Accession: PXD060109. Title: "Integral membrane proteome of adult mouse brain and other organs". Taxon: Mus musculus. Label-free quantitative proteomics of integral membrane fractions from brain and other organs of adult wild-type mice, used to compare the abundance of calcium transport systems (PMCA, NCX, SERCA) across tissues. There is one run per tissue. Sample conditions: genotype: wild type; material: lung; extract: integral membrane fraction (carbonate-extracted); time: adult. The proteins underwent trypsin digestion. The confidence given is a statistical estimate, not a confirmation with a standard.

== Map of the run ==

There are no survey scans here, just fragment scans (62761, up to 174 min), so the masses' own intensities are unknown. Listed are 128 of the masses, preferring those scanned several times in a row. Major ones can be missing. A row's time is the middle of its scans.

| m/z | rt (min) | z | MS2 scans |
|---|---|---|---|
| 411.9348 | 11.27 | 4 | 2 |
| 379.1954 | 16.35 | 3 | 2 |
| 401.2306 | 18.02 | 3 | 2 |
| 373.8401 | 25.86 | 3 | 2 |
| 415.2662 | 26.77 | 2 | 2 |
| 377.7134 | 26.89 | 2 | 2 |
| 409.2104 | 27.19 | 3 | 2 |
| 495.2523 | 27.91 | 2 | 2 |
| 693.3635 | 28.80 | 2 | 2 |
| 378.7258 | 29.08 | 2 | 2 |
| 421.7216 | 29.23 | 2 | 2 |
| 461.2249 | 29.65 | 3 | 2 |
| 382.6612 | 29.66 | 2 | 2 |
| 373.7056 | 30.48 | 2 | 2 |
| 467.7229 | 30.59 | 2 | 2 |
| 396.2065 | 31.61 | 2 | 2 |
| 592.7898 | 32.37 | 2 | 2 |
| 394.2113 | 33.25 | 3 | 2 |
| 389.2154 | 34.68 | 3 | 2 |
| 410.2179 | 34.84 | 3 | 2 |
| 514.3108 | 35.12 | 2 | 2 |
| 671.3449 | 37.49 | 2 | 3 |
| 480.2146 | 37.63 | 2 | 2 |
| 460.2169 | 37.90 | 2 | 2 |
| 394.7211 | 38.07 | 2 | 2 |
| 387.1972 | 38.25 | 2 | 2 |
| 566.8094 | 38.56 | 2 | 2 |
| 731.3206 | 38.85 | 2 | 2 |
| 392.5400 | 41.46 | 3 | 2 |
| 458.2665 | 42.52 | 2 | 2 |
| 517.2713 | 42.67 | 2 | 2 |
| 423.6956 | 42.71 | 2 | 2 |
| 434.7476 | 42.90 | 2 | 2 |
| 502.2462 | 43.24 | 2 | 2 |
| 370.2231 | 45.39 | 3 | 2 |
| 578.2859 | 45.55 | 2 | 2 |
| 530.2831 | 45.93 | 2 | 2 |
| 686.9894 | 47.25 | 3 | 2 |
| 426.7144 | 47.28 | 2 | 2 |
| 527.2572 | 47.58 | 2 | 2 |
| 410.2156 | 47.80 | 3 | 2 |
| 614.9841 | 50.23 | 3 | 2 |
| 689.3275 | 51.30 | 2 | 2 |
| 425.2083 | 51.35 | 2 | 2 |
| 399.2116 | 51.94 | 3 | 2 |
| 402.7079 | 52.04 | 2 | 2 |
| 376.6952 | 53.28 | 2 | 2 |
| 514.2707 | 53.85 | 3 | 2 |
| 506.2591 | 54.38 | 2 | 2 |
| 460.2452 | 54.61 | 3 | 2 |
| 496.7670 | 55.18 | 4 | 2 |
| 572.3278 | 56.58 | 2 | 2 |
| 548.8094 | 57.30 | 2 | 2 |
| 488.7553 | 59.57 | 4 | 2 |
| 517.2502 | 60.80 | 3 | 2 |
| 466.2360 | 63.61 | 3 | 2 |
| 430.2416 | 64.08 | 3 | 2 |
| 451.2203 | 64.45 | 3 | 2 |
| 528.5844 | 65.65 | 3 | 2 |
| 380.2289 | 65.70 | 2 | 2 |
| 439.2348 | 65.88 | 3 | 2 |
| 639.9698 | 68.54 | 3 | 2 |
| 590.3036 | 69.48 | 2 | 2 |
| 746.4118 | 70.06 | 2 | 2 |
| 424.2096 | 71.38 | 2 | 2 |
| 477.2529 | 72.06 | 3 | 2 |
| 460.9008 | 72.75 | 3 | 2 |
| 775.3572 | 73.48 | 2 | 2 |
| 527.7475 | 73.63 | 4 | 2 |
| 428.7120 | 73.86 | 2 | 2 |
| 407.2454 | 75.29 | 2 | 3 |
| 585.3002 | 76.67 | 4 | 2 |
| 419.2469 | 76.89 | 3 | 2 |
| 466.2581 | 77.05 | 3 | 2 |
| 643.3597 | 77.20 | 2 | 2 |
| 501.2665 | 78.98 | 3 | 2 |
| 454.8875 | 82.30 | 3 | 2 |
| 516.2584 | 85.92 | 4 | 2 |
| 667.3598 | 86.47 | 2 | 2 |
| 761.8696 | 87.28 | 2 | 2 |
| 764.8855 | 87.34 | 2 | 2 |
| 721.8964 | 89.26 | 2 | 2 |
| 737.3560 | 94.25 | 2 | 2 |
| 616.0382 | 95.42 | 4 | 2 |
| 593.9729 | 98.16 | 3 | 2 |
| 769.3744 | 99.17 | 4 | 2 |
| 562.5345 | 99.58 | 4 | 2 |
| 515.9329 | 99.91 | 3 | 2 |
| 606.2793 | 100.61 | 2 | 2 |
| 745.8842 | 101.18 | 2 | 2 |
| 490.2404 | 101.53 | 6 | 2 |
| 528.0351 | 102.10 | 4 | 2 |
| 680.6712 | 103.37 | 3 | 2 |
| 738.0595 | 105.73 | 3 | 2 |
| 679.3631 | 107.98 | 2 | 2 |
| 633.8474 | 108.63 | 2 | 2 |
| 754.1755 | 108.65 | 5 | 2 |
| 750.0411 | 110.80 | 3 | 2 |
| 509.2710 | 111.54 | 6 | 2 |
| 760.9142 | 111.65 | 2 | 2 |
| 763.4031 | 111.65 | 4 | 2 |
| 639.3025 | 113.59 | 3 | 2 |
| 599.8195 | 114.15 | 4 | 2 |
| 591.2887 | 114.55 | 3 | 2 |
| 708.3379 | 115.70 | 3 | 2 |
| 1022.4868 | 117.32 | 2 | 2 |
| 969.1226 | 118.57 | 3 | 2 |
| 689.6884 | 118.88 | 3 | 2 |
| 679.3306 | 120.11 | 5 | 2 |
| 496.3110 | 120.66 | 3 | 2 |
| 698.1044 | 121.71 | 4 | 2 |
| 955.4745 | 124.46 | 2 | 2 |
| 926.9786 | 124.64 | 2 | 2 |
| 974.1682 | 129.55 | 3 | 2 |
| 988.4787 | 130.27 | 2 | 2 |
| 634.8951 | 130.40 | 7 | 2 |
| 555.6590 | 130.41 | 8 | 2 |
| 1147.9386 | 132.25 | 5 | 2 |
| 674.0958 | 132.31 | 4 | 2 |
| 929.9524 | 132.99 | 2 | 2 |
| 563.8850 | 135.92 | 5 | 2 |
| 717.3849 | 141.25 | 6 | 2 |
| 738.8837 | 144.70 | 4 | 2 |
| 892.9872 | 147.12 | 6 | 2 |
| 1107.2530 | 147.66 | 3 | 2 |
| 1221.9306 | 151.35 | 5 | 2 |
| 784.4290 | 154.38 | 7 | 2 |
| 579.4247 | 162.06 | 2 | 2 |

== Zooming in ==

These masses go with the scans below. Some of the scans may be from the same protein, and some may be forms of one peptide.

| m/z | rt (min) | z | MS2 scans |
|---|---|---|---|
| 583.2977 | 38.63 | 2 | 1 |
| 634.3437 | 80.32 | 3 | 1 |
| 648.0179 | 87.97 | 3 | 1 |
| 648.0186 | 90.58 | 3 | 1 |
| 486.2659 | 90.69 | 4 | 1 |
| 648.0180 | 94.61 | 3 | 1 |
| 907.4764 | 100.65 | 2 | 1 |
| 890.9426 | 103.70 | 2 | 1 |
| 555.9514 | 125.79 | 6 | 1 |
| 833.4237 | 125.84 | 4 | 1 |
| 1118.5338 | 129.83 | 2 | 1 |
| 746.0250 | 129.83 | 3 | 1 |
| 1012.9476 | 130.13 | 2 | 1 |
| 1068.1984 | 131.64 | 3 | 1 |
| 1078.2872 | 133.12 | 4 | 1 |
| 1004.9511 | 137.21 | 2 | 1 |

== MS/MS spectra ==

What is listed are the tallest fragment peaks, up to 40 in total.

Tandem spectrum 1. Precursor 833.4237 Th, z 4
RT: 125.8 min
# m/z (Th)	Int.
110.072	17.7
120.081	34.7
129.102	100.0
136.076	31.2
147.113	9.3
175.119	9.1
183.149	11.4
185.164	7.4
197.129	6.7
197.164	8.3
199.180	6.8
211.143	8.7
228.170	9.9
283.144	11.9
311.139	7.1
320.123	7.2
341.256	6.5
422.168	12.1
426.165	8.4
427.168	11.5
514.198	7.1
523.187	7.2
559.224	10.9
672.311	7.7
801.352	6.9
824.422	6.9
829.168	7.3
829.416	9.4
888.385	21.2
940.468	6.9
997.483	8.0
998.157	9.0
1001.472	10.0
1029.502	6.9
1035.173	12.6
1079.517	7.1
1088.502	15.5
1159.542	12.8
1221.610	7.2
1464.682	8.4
Peptide candidates: {"KVITAFNDGLNHLDSLKGTFASLSELHC[Carbamidomethyl]DK": "probable"}
Source protein: Hemoglobin subunit beta-1 (Hbb-b1, P02088) (or a close relative)
Fragment ions: {"y_1": 147.11, "y_3": 422.17, "y_4": 559.22, "y_5": 672.31, "y_6": 801.35, "y_7": 888.39, "y_8": 1001.47, "y_9": 1088.50, "y_10": 1159.54, "y_13": 1464.68, "y_19^2+": 1079.52, "y_22^2+": 1221.61, "y_27^3+": 997.48, "y_28^3+": 1035.17, "b_2": 228.17, "b_3": 341.26, "y_1-H2O": 129.10, "b_2-NH3": 211.14, "prec-NH3^4+": 829.17, "Imm-H": 110.07, "Imm-F": 120.08, "prec-NH3^4+ M+1": 829.42}

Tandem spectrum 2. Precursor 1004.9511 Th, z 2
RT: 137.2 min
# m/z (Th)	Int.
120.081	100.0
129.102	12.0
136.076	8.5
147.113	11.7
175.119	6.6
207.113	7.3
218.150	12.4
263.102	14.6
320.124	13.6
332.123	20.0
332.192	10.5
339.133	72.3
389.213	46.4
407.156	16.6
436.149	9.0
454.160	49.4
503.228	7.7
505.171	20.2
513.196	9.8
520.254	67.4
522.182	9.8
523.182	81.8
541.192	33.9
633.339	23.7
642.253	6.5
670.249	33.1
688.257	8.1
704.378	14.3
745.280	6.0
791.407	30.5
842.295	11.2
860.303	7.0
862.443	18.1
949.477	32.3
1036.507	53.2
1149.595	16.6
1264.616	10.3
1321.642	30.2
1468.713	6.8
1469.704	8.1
Peptide candidates: {"[Formyl]-YFDSFGDLSSASAIMGNAK": "probable"}
Source protein: Hemoglobin subunit beta-1 (Hbb-b1, P02088) (or a close relative)
Fragment ions: {"y_1": 147.11, "y_2": 218.15, "y_3": 332.19, "y_4": 389.21, "y_5": 520.25, "y_6": 633.34, "y_7": 704.38, "y_8": 791.41, "y_9": 862.44, "y_10": 949.48, "y_11": 1036.51, "y_12": 1149.60, "y_13": 1264.62, "y_14": 1321.64, "y_15": 1468.71, "b_2": 339.13, "b_3": 454.16, "b_4": 541.19, "b_5": 688.26, "b_6": 745.28, "b_7": 860.30, "y_1-H2O": 129.10, "y_5-NH3": 503.23, "b_3-H2O": 436.15, "b_4-H2O": 523.18, "b_5-H2O": 670.25, "b_7-H2O": 842.30, "a_4": 513.20, "int FD": 263.10, "int FGD": 320.12, "int DSFG": 407.16, "Imm-F": 120.08, "Imm-Y": 136.08, "y_15 M+1": 1469.70}

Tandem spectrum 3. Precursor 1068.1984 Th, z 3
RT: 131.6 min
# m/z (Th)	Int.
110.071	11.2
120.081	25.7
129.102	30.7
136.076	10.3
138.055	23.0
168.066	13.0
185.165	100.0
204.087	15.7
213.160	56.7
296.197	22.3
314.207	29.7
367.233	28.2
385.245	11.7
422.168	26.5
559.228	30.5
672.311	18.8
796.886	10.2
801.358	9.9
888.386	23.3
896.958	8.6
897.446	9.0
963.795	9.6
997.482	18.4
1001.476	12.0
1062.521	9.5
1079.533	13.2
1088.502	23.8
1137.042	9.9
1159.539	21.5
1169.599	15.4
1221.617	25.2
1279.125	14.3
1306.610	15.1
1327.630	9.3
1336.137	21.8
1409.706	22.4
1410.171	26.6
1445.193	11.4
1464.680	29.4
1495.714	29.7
Relative to scan 1, the neutral mass is about 128.09 Da lighter. Recurring here: that scan's y_7, y_8, y_9, y_10, y_13, y_19^2+, y_22^2+ and y_27^3+. Shifted by that mass: that scan's b_3 to 213.16 (b_2 here).
Peptide candidates: {"VITAFNDGLNHLDSLKGTFASLSELHC[Carbamidomethyl]DK": "confident"}
Source protein: Hemoglobin subunit beta-1 (Hbb-b1, P02088) (or a close relative)
Fragment ions: {"y_3": 422.17, "y_4": 559.23, "y_5": 672.31, "y_6": 801.36, "y_7": 888.39, "y_8": 1001.48, "y_9": 1088.50, "y_10": 1159.54, "y_11": 1306.61, "y_13": 1464.68, "y_14^2+": 796.89, "y_16^2+": 896.96, "y_19^2+": 1079.53, "y_22^2+": 1221.62, "y_23^2+": 1279.13, "y_24^2+": 1336.14, "y_26^2+": 1445.19, "y_26^3+": 963.80, "y_27^2+": 1495.71, "y_27^3+": 997.48, "b_2": 213.16, "b_3": 314.21, "b_4": 385.25, "y_1-H2O": 129.10, "y_24-NH3^2+": 1327.63, "b_3-H2O": 296.20, "b_4-H2O": 367.23, "a_2": 185.17, "prec-NH3^3+": 1062.52, "Imm-H": 110.07, "Imm-F": 120.08}

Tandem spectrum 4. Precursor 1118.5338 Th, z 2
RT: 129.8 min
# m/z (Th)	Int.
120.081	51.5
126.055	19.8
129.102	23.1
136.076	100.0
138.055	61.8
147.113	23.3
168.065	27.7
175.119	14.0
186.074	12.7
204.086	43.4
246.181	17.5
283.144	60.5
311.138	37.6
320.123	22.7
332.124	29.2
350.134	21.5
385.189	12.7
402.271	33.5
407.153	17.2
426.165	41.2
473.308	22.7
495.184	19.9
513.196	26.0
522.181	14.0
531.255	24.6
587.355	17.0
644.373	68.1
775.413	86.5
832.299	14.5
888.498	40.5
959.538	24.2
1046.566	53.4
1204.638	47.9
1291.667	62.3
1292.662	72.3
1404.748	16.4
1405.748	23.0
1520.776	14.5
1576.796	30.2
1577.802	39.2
Peptide candidates: {"YFDSFGDLSSASAIMGNAK[Formyl]VK": "probable"}
Source protein: Hemoglobin subunit beta-1 (Hbb-b1, P02088) (or a close relative)
Fragment ions: {"y_1": 147.11, "y_2": 246.18, "y_3": 402.27, "y_4": 473.31, "y_5": 587.36, "y_6": 644.37, "y_7": 775.41, "y_8": 888.50, "y_9": 959.54, "y_10": 1046.57, "y_12": 1204.64, "y_13": 1291.67, "y_14": 1404.75, "y_16": 1576.80, "b_2": 311.14, "b_3": 426.17, "b_4": 513.20, "y_1-H2O": 129.10, "b_4-H2O": 495.18, "a_2": 283.14, "int FGD": 320.12, "int FDS-H2O": 332.12, "int FDS": 350.13, "int DSFG": 407.15, "Imm-F": 120.08, "Imm-Y": 136.08, "y_13 M+1": 1292.66, "y_14 M+1": 1405.75, "y_16 M+1": 1577.80}

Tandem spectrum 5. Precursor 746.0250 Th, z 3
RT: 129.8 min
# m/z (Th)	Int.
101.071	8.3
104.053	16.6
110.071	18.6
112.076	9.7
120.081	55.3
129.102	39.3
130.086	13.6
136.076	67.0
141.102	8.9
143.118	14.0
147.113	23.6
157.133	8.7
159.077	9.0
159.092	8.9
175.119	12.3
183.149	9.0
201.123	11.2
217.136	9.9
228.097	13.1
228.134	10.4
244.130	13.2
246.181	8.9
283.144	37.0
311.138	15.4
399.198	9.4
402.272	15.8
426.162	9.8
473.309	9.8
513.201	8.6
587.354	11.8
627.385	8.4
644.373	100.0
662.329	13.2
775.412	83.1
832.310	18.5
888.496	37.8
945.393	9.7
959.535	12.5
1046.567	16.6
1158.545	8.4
The same neutral mass as scan 4, in a different charge state and at about the same time. Shared peaks include scan 4's y_3, y_4, y_5, y_6, y_7, y_8, y_9 and y_10.
Peptide candidates: {"YFDSFGDLSSASAIMGNAK[Formyl]VK": "probable"}
Source protein: Hemoglobin subunit beta-1 (Hbb-b1, P02088) (or a close relative)
Fragment ions: {"y_1": 147.11, "y_2": 246.18, "y_3": 402.27, "y_4": 473.31, "y_5": 587.35, "y_6": 644.37, "y_7": 775.41, "y_8": 888.50, "y_9": 959.54, "y_10": 1046.57, "b_2": 311.14, "b_3": 426.16, "b_4": 513.20, "b_7": 832.31, "b_8": 945.39, "y_1-H2O": 129.10, "y_1-NH3": 130.09, "a_2": 283.14, "int SA": 159.08, "int LS": 201.12, "int AK[Formyl]": 228.13, "int GNAK[Formyl]": 399.20, "Imm-M": 104.05, "Imm-F": 120.08, "Imm-Y": 136.08}

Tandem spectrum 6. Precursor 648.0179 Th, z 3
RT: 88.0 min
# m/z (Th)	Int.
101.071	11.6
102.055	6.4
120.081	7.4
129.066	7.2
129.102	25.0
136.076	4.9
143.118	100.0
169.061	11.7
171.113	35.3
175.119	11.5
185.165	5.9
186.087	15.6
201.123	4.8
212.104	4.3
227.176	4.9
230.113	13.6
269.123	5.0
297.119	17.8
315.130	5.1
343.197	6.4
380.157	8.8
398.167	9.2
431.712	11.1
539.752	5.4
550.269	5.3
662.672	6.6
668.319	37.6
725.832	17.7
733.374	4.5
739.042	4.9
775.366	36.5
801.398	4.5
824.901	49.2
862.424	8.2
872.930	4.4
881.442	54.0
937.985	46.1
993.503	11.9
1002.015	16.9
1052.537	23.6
Peptide candidates: {"KVITAFNDGLNH[Carbamidomethyl]LDSLK": "unlikely", "KVITAFND[Carbamidomethyl]GLNHLDSLK": "unlikely", "KVITAFNDGLNHLD[Carbamidomethyl]SLK": "unlikely"}
Source protein: Hemoglobin subunit beta-1 (Hbb-b1, P02088) (or a close relative), if the peptide is right
Fragment ions (first sequence): {"y_14^2+": 801.40, "y_1-H2O": 129.10, "Imm-F": 120.08}

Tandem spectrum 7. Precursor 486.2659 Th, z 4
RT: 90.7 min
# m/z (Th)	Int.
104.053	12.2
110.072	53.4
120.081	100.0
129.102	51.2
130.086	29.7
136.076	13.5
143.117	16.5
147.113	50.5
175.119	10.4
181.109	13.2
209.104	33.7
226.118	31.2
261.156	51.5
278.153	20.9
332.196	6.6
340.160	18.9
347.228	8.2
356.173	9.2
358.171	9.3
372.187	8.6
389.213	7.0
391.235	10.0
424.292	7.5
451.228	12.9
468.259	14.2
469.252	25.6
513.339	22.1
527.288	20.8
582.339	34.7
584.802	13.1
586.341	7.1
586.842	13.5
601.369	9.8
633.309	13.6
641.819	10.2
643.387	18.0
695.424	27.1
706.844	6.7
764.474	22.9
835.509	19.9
Peptide candidates: {"KVITAFNDGLNH[Carbamidomethyl]LDSLK": "unlikely", "KVITAFNDGLNHLD[Carbamidomethyl]SLK": "unlikely"}
Source protein: Hemoglobin subunit beta-1 (Hbb-b1, P02088) (or a close relative), if the peptide is right
Fragment ions (first sequence): {"y_1": 147.11, "y_3": 347.23, "y_9^2+": 527.29, "y_10^2+": 584.80, "y_11^2+": 641.82, "b_5": 513.34, "y_1-H2O": 129.10, "y_1-NH3": 130.09, "y_11-NH3^2+": 633.31, "y_12-NH3^2+": 706.84, "b_4-H2O": 424.29, "b_6-NH3": 643.39, "Imm-H": 110.07, "Imm-F": 120.08}

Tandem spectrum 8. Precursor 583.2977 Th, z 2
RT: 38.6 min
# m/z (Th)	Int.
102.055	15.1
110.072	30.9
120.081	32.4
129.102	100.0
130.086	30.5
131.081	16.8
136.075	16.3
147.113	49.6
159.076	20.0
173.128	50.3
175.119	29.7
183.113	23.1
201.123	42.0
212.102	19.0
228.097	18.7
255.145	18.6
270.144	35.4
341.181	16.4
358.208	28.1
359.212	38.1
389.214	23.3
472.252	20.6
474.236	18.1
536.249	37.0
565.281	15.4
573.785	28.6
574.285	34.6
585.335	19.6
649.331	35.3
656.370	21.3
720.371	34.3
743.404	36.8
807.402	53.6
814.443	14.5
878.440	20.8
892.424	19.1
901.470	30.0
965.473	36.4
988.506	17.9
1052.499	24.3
Peptide candidates: {"LSSASAIM[Oxidation]GNAK": "confident"}
Source protein: Hemoglobin subunit beta-1 (Hbb-b1, P02088) (or a close relative)
Fragment ions: {"y_1": 147.11, "y_4": 389.21, "y_5": 536.25, "y_6": 649.33, "y_7": 720.37, "y_8": 807.40, "y_9": 878.44, "y_10": 965.47, "y_11": 1052.50, "b_2": 201.12, "y_1-H2O": 129.10, "y_1-NH3": 130.09, "y_5-CH4SO": 472.25, "y_6-CH4SO": 585.34, "y_7-CH4SO": 656.37, "y_8-CH4SO": 743.40, "y_9-CH4SO": 814.44, "y_10-CH4SO": 901.47, "y_10-H2O^2+": 474.24, "y_11-CH4SO": 988.51, "b_2-H2O": 183.11, "b_3-H2O": 270.14, "b_4-H2O": 341.18, "a_2": 173.13, "int SA-CO": 131.08, "int SA": 159.08}

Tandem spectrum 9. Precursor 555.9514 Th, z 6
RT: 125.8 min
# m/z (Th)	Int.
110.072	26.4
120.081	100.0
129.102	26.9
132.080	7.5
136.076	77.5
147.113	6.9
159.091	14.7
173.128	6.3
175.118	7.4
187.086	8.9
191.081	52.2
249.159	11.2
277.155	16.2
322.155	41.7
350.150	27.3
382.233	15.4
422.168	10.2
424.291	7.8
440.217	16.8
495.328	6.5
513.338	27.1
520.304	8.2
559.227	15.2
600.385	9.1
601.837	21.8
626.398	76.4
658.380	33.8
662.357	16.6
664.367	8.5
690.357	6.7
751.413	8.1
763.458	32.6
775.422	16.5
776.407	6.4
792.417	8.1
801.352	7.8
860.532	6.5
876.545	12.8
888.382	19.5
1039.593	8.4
Same neutral mass as scan 1, in a different charge state and at about the same time. The peaks in common include that scan's y_1, y_3, y_4, y_6 and y_7.
Peptide candidates: {"KVITAFNDGLNHLDSLKGTFASLSELHC[Carbamidomethyl]DK": "possible"}
Source protein: Hemoglobin subunit beta-1 (Hbb-b1, P02088) (or a close relative), if the peptide is right
Fragment ions: {"y_1": 147.11, "y_3": 422.17, "y_4": 559.23, "y_6": 801.35, "y_7": 888.38, "b_5": 513.34, "y_1-H2O": 129.10, "b_4-H2O": 424.29, "b_5-H2O": 495.33, "Imm-H": 110.07, "Imm-F": 120.08}

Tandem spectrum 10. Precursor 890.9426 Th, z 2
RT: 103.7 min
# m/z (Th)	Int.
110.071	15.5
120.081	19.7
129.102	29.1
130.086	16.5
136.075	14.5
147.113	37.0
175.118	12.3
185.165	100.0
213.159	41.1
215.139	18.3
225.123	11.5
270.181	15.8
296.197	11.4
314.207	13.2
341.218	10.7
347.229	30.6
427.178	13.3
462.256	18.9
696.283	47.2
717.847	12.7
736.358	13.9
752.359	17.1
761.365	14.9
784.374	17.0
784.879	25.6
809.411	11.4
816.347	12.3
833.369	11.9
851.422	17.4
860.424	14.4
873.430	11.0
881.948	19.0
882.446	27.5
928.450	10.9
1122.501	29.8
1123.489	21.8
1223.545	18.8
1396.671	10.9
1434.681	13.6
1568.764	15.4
Peptide candidates: {"VITAFNDGLNHLDSLK + an aluminium ion in place of three protons (+23.958 Da) (site open)": "possible"}
Source protein: Hemoglobin subunit beta-1 (Hbb-b1, P02088) (or a close relative), if the peptide is right
Fragment ions: {"y_1": 147.11, "y_3": 347.23, "y_6": 736.36, "y_12": 1396.67, "y_14^2+": 784.88, "b_2": 213.16, "b_3": 314.21, "b_13": 1434.68, "b_13^2+": 717.85, "y_1-H2O": 129.10, "y_1-NH3": 130.09, "y_7-NH3": 833.37, "b_3-H2O": 296.20, "b_14-H2O^2+": 752.36, "a_2": 185.17, "prec-H2O^2+": 881.95, "prec-NH3^2+": 882.45, "int IT": 215.14, "Imm-H": 110.07, "Imm-F": 120.08}

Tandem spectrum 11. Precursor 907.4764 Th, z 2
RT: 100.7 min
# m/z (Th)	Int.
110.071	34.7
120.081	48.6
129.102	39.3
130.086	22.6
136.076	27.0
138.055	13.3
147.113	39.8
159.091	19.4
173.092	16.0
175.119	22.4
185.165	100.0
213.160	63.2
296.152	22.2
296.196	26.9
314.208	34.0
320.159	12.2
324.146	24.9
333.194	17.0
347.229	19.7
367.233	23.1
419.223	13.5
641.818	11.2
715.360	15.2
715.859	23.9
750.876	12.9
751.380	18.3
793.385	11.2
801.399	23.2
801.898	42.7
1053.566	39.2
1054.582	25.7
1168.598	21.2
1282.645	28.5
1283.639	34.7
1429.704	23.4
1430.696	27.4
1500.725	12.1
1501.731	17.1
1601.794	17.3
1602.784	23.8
Compared with scan 3, this peptide measures about 1388.64 Da lighter. The peaks in common include scan 3's b_2 and b_3. Shifted by that mass, divided by the ion's charge: that scan's y_24^2+ to 641.82 (y_11^2+ here), y_26^2+ to 750.88 (y_13^2+ here), y_27^2+ to 801.40 (y_14^2+ here).
Peptide candidates: {"VITAFNDGLNH[Carbamidomethyl]LDSLK": "possible", "VITAFNDGLNHLD[Carbamidomethyl]SLK": "unlikely"}
Source protein: Hemoglobin subunit beta-1 (Hbb-b1, P02088) (or a close relative), if the peptide is right
Fragment ions (first sequence): {"y_1": 147.11, "y_3": 347.23, "y_9": 1053.57, "y_10": 1168.60, "y_11": 1282.65, "y_11^2+": 641.82, "y_12": 1429.70, "y_12^2+": 715.36, "y_13^2+": 750.88, "y_14": 1601.79, "y_14^2+": 801.40, "b_2": 213.16, "b_3": 314.21, "y_1-H2O": 129.10, "y_1-NH3": 130.09, "b_3-H2O": 296.20, "b_4-H2O": 367.23, "a_2": 185.17, "int TA": 173.09, "int TAF": 320.16, "Imm-H": 110.07, "Imm-F": 120.08, "y_12^2+ M+1": 715.86, "y_13^2+ M+1": 751.38, "y_14^2+ M+1": 801.90, "y_11 M+1": 1283.64, "y_12 M+1": 1430.70, "y_14 M+1": 1602.78}

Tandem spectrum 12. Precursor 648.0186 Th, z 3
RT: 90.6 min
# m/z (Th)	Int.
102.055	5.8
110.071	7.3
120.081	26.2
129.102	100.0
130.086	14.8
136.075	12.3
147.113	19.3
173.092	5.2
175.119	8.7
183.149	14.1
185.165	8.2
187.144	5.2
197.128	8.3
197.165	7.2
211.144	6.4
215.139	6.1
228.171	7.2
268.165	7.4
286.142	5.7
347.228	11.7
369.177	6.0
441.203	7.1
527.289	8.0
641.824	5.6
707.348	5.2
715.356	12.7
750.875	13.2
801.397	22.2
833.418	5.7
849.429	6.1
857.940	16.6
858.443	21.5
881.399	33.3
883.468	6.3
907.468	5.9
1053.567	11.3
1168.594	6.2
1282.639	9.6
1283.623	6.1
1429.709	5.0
Relative to scan 1, the neutral mass is about 1388.63 Da lighter. Recurring here: that scan's b_2 and y_1. Shifted by that mass, divided by the ion's charge: that scan's y_22^2+ to 527.29 (y_9^2+ here).
Peptide candidates: {"KVITAFNDGLNH[Carbamidomethyl]LDSLK": "possible", "KVITAFNDGLNHLD[Carbamidomethyl]SLK": "unlikely"}
Source protein: Hemoglobin subunit beta-1 (Hbb-b1, P02088) (or a close relative), if the peptide is right
Fragment ions (first sequence): {"y_1": 147.11, "y_3": 347.23, "y_7": 883.47, "y_9": 1053.57, "y_9^2+": 527.29, "y_10": 1168.59, "y_11": 1282.64, "y_11^2+": 641.82, "y_12": 1429.71, "y_12^2+": 715.36, "y_13^2+": 750.88, "y_14^2+": 801.40, "y_15^2+": 857.94, "y_16^2+": 907.47, "b_2": 228.17, "y_1-H2O": 129.10, "y_1-NH3": 130.09, "y_15-NH3^2+": 849.43, "b_2-NH3": 211.14, "b_15-NH3^2+": 833.42, "int TA": 173.09, "int IT-CO": 187.14, "int IT-H2O": 197.13, "int IT": 215.14, "int DGL": 286.14, "Imm-H": 110.07, "Imm-F": 120.08, "y_15^2+ M+1": 858.44}

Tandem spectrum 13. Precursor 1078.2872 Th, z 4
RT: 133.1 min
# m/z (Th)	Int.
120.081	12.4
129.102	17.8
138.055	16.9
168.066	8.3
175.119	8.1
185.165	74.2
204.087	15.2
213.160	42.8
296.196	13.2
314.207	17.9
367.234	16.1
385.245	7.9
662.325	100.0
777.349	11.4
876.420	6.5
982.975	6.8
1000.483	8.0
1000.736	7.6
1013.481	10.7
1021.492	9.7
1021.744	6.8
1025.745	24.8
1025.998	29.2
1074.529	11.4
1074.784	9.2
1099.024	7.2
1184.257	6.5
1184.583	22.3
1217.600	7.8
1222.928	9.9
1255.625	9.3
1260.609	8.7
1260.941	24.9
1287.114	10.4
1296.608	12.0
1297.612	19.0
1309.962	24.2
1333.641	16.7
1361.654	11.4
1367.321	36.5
Relative to scan 3, this peptide measures about 1107.55 Da heavier. Shared peaks include scan 3's b_2, b_3 and b_4.
Peptide candidates: {"VITAFNDGLNHLDSLKGTFASLSELHC[Carbamidomethyl]DKLHVDPENFR": "possible"}
Source protein: Hemoglobin subunit beta-1 (Hbb-b1, P02088) (or a close relative), if the peptide is right
Fragment ions: {"y_1": 175.12, "y_5": 662.33, "y_6": 777.35, "y_7": 876.42, "y_8": 1013.48, "b_2": 213.16, "b_3": 314.21, "b_4": 385.25, "b_3-H2O": 296.20, "b_4-H2O": 367.23, "a_2": 185.17, "Imm-F": 120.08}

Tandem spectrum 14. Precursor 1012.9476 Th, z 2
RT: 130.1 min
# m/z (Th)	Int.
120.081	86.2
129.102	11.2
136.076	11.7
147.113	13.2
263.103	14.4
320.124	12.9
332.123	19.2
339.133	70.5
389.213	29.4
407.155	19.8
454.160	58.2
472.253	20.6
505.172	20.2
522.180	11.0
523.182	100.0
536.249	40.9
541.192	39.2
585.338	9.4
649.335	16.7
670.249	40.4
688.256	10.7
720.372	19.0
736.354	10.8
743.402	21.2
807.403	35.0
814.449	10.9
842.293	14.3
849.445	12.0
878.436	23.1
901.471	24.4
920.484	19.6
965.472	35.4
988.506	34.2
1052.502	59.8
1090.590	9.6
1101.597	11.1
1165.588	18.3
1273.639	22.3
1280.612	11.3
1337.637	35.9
Relative to scan 2, the neutral mass is about 15.99 Da heavier. Shared peaks include that scan's b_2, b_3, b_4, b_5, y_1 and y_4. Shifted by that mass: that scan's y_5 to 536.25, y_6 to 649.34, y_7 to 720.37, y_8 to 807.40, y_9 to 878.44.
Peptide candidates: {"[Formyl]-YFDSFGDLSSASAIM[Oxidation]GNAK": "probable"}
Source protein: Hemoglobin subunit beta-1 (Hbb-b1, P02088) (or a close relative)
Fragment ions: {"y_1": 147.11, "y_4": 389.21, "y_5": 536.25, "y_6": 649.34, "y_7": 720.37, "y_8": 807.40, "y_9": 878.44, "y_10": 965.47, "y_11": 1052.50, "y_12": 1165.59, "y_13": 1280.61, "y_14": 1337.64, "b_2": 339.13, "b_3": 454.16, "b_4": 541.19, "b_5": 688.26, "y_1-H2O": 129.10, "y_5-CH4SO": 472.25, "y_6-CH4SO": 585.34, "y_8-CH4SO": 743.40, "y_10-CH4SO": 901.47, "y_11-CH4SO": 988.51, "y_14-CH4SO": 1273.64, "b_4-H2O": 523.18, "b_5-H2O": 670.25, "b_7-H2O": 842.29, "int FD": 263.10, "int FGD": 320.12, "int DSFG": 407.16, "Imm-F": 120.08, "Imm-Y": 136.08}

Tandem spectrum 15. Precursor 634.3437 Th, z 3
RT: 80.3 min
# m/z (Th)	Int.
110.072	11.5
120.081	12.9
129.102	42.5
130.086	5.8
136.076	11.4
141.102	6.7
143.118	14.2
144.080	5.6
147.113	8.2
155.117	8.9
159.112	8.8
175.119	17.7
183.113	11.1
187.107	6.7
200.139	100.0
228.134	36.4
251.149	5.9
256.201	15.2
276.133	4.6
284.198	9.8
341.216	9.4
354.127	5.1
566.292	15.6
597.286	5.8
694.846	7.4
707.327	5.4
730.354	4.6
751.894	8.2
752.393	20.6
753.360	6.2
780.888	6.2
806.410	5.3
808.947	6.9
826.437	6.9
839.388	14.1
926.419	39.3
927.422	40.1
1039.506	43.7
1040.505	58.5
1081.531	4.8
Peptide candidates: none found

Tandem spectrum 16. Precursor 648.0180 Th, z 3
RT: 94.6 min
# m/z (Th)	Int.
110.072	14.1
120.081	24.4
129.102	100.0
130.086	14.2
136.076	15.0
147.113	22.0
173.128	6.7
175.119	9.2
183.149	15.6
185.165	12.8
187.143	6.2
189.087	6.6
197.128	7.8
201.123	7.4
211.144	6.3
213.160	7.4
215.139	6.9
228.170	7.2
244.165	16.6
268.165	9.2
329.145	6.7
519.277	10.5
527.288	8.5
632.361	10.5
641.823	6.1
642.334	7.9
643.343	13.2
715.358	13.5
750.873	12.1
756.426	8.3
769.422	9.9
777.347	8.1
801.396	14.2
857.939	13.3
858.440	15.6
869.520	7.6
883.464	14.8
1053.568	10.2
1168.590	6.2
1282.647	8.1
Relative to scan 1, the neutral mass is about 1388.63 Da lighter. Recurring here: that scan's b_2 and y_1. Shifted by that mass, divided by the ion's charge: scan 1's y_22^2+ to 527.29 (y_9^2+ here).
Peptide candidates: {"KVITAFNDGLNHLD[Carbamidomethyl]SLK": "likely"}
Source protein: Hemoglobin subunit beta-1 (Hbb-b1, P02088) (or a close relative), if the peptide is right
Fragment ions: {"y_1": 147.11, "y_4": 519.28, "y_5": 632.36, "y_6": 769.42, "y_7": 883.46, "y_9": 1053.57, "y_9^2+": 527.29, "y_10": 1168.59, "y_11": 1282.65, "y_11^2+": 641.82, "y_12^2+": 715.36, "y_13^2+": 750.87, "y_14^2+": 801.40, "y_15^2+": 857.94, "b_2": 228.17, "y_1-H2O": 129.10, "y_1-NH3": 130.09, "b_2-NH3": 211.14, "int SL-CO": 173.13, "int VI-CO": 185.17, "int IT-CO": 187.14, "int IT-H2O": 197.13, "int SL": 201.12, "int VI": 213.16, "int IT": 215.14, "Imm-H": 110.07, "Imm-F": 120.08, "y_15^2+ M+1": 858.44}

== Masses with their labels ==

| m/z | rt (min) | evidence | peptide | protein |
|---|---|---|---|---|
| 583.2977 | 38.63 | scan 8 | LSSASAIM[Oxidation]GNAK | Hbb-b1 (or a close relative) |
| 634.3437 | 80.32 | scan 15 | not assigned | - |
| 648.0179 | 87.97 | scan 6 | KVITAFNDGLNH[Carbamidomethyl]LDSLK (only a guess) | Hbb-b1 (or a close relative), if the peptide is right |
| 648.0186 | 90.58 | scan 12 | KVITAFNDGLNH[Carbamidomethyl]LDSLK (uncertain) | Hbb-b1 (or a close relative), if the peptide is right |
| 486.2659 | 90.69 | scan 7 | KVITAFNDGLNH[Carbamidomethyl]LDSLK (only a guess) | Hbb-b1 (or a close relative), if the peptide is right |
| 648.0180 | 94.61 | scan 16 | KVITAFNDGLNHLD[Carbamidomethyl]SLK (uncertain) | Hbb-b1 (or a close relative), if the peptide is right |
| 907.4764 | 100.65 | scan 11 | VITAFNDGLNH[Carbamidomethyl]LDSLK (uncertain) | Hbb-b1 (or a close relative), if the peptide is right |
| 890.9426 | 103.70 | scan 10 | VITAFNDGLNHLDSLK and an aluminium ion in place of three protons (+23.958 Da), position not fixed by the fragments (only a guess) | Hbb-b1 (or a close relative), if the peptide is right |
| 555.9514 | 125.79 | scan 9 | KVITAFNDGLNHLDSLKGTFASLSELHC[Carbamidomethyl]DK (uncertain) | Hbb-b1 (or a close relative), if the peptide is right |
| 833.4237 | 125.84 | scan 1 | KVITAFNDGLNHLDSLKGTFASLSELHC[Carbamidomethyl]DK | Hbb-b1 (or a close relative) |
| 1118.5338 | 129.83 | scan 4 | YFDSFGDLSSASAIMGNAK[Formyl]VK | Hbb-b1 (or a close relative) |
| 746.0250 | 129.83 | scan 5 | YFDSFGDLSSASAIMGNAK[Formyl]VK | Hbb-b1 (or a close relative) |
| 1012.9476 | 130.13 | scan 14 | [Formyl]-YFDSFGDLSSASAIM[Oxidation]GNAK | Hbb-b1 (or a close relative) |
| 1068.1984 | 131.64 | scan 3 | VITAFNDGLNHLDSLKGTFASLSELHC[Carbamidomethyl]DK | Hbb-b1 (or a close relative) |
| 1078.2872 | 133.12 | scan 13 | VITAFNDGLNHLDSLKGTFASLSELHC[Carbamidomethyl]DKLHVDPENFR (uncertain) | Hbb-b1 (or a close relative), if the peptide is right |
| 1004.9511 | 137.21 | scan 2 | [Formyl]-YFDSFGDLSSASAIMGNAK | Hbb-b1 (or a close relative) |

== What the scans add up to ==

- Scans 1, 2, 3, 4, 5, 8 and 14: 5 peptides of Hemoglobin subunit beta-1 (Hbb-b1, P02088). These scans cover residues 42-62 and 67-96 of its 147 residues. Scans 6, 7, 9, 10, 11, 12, 13 and 16 may belong here too.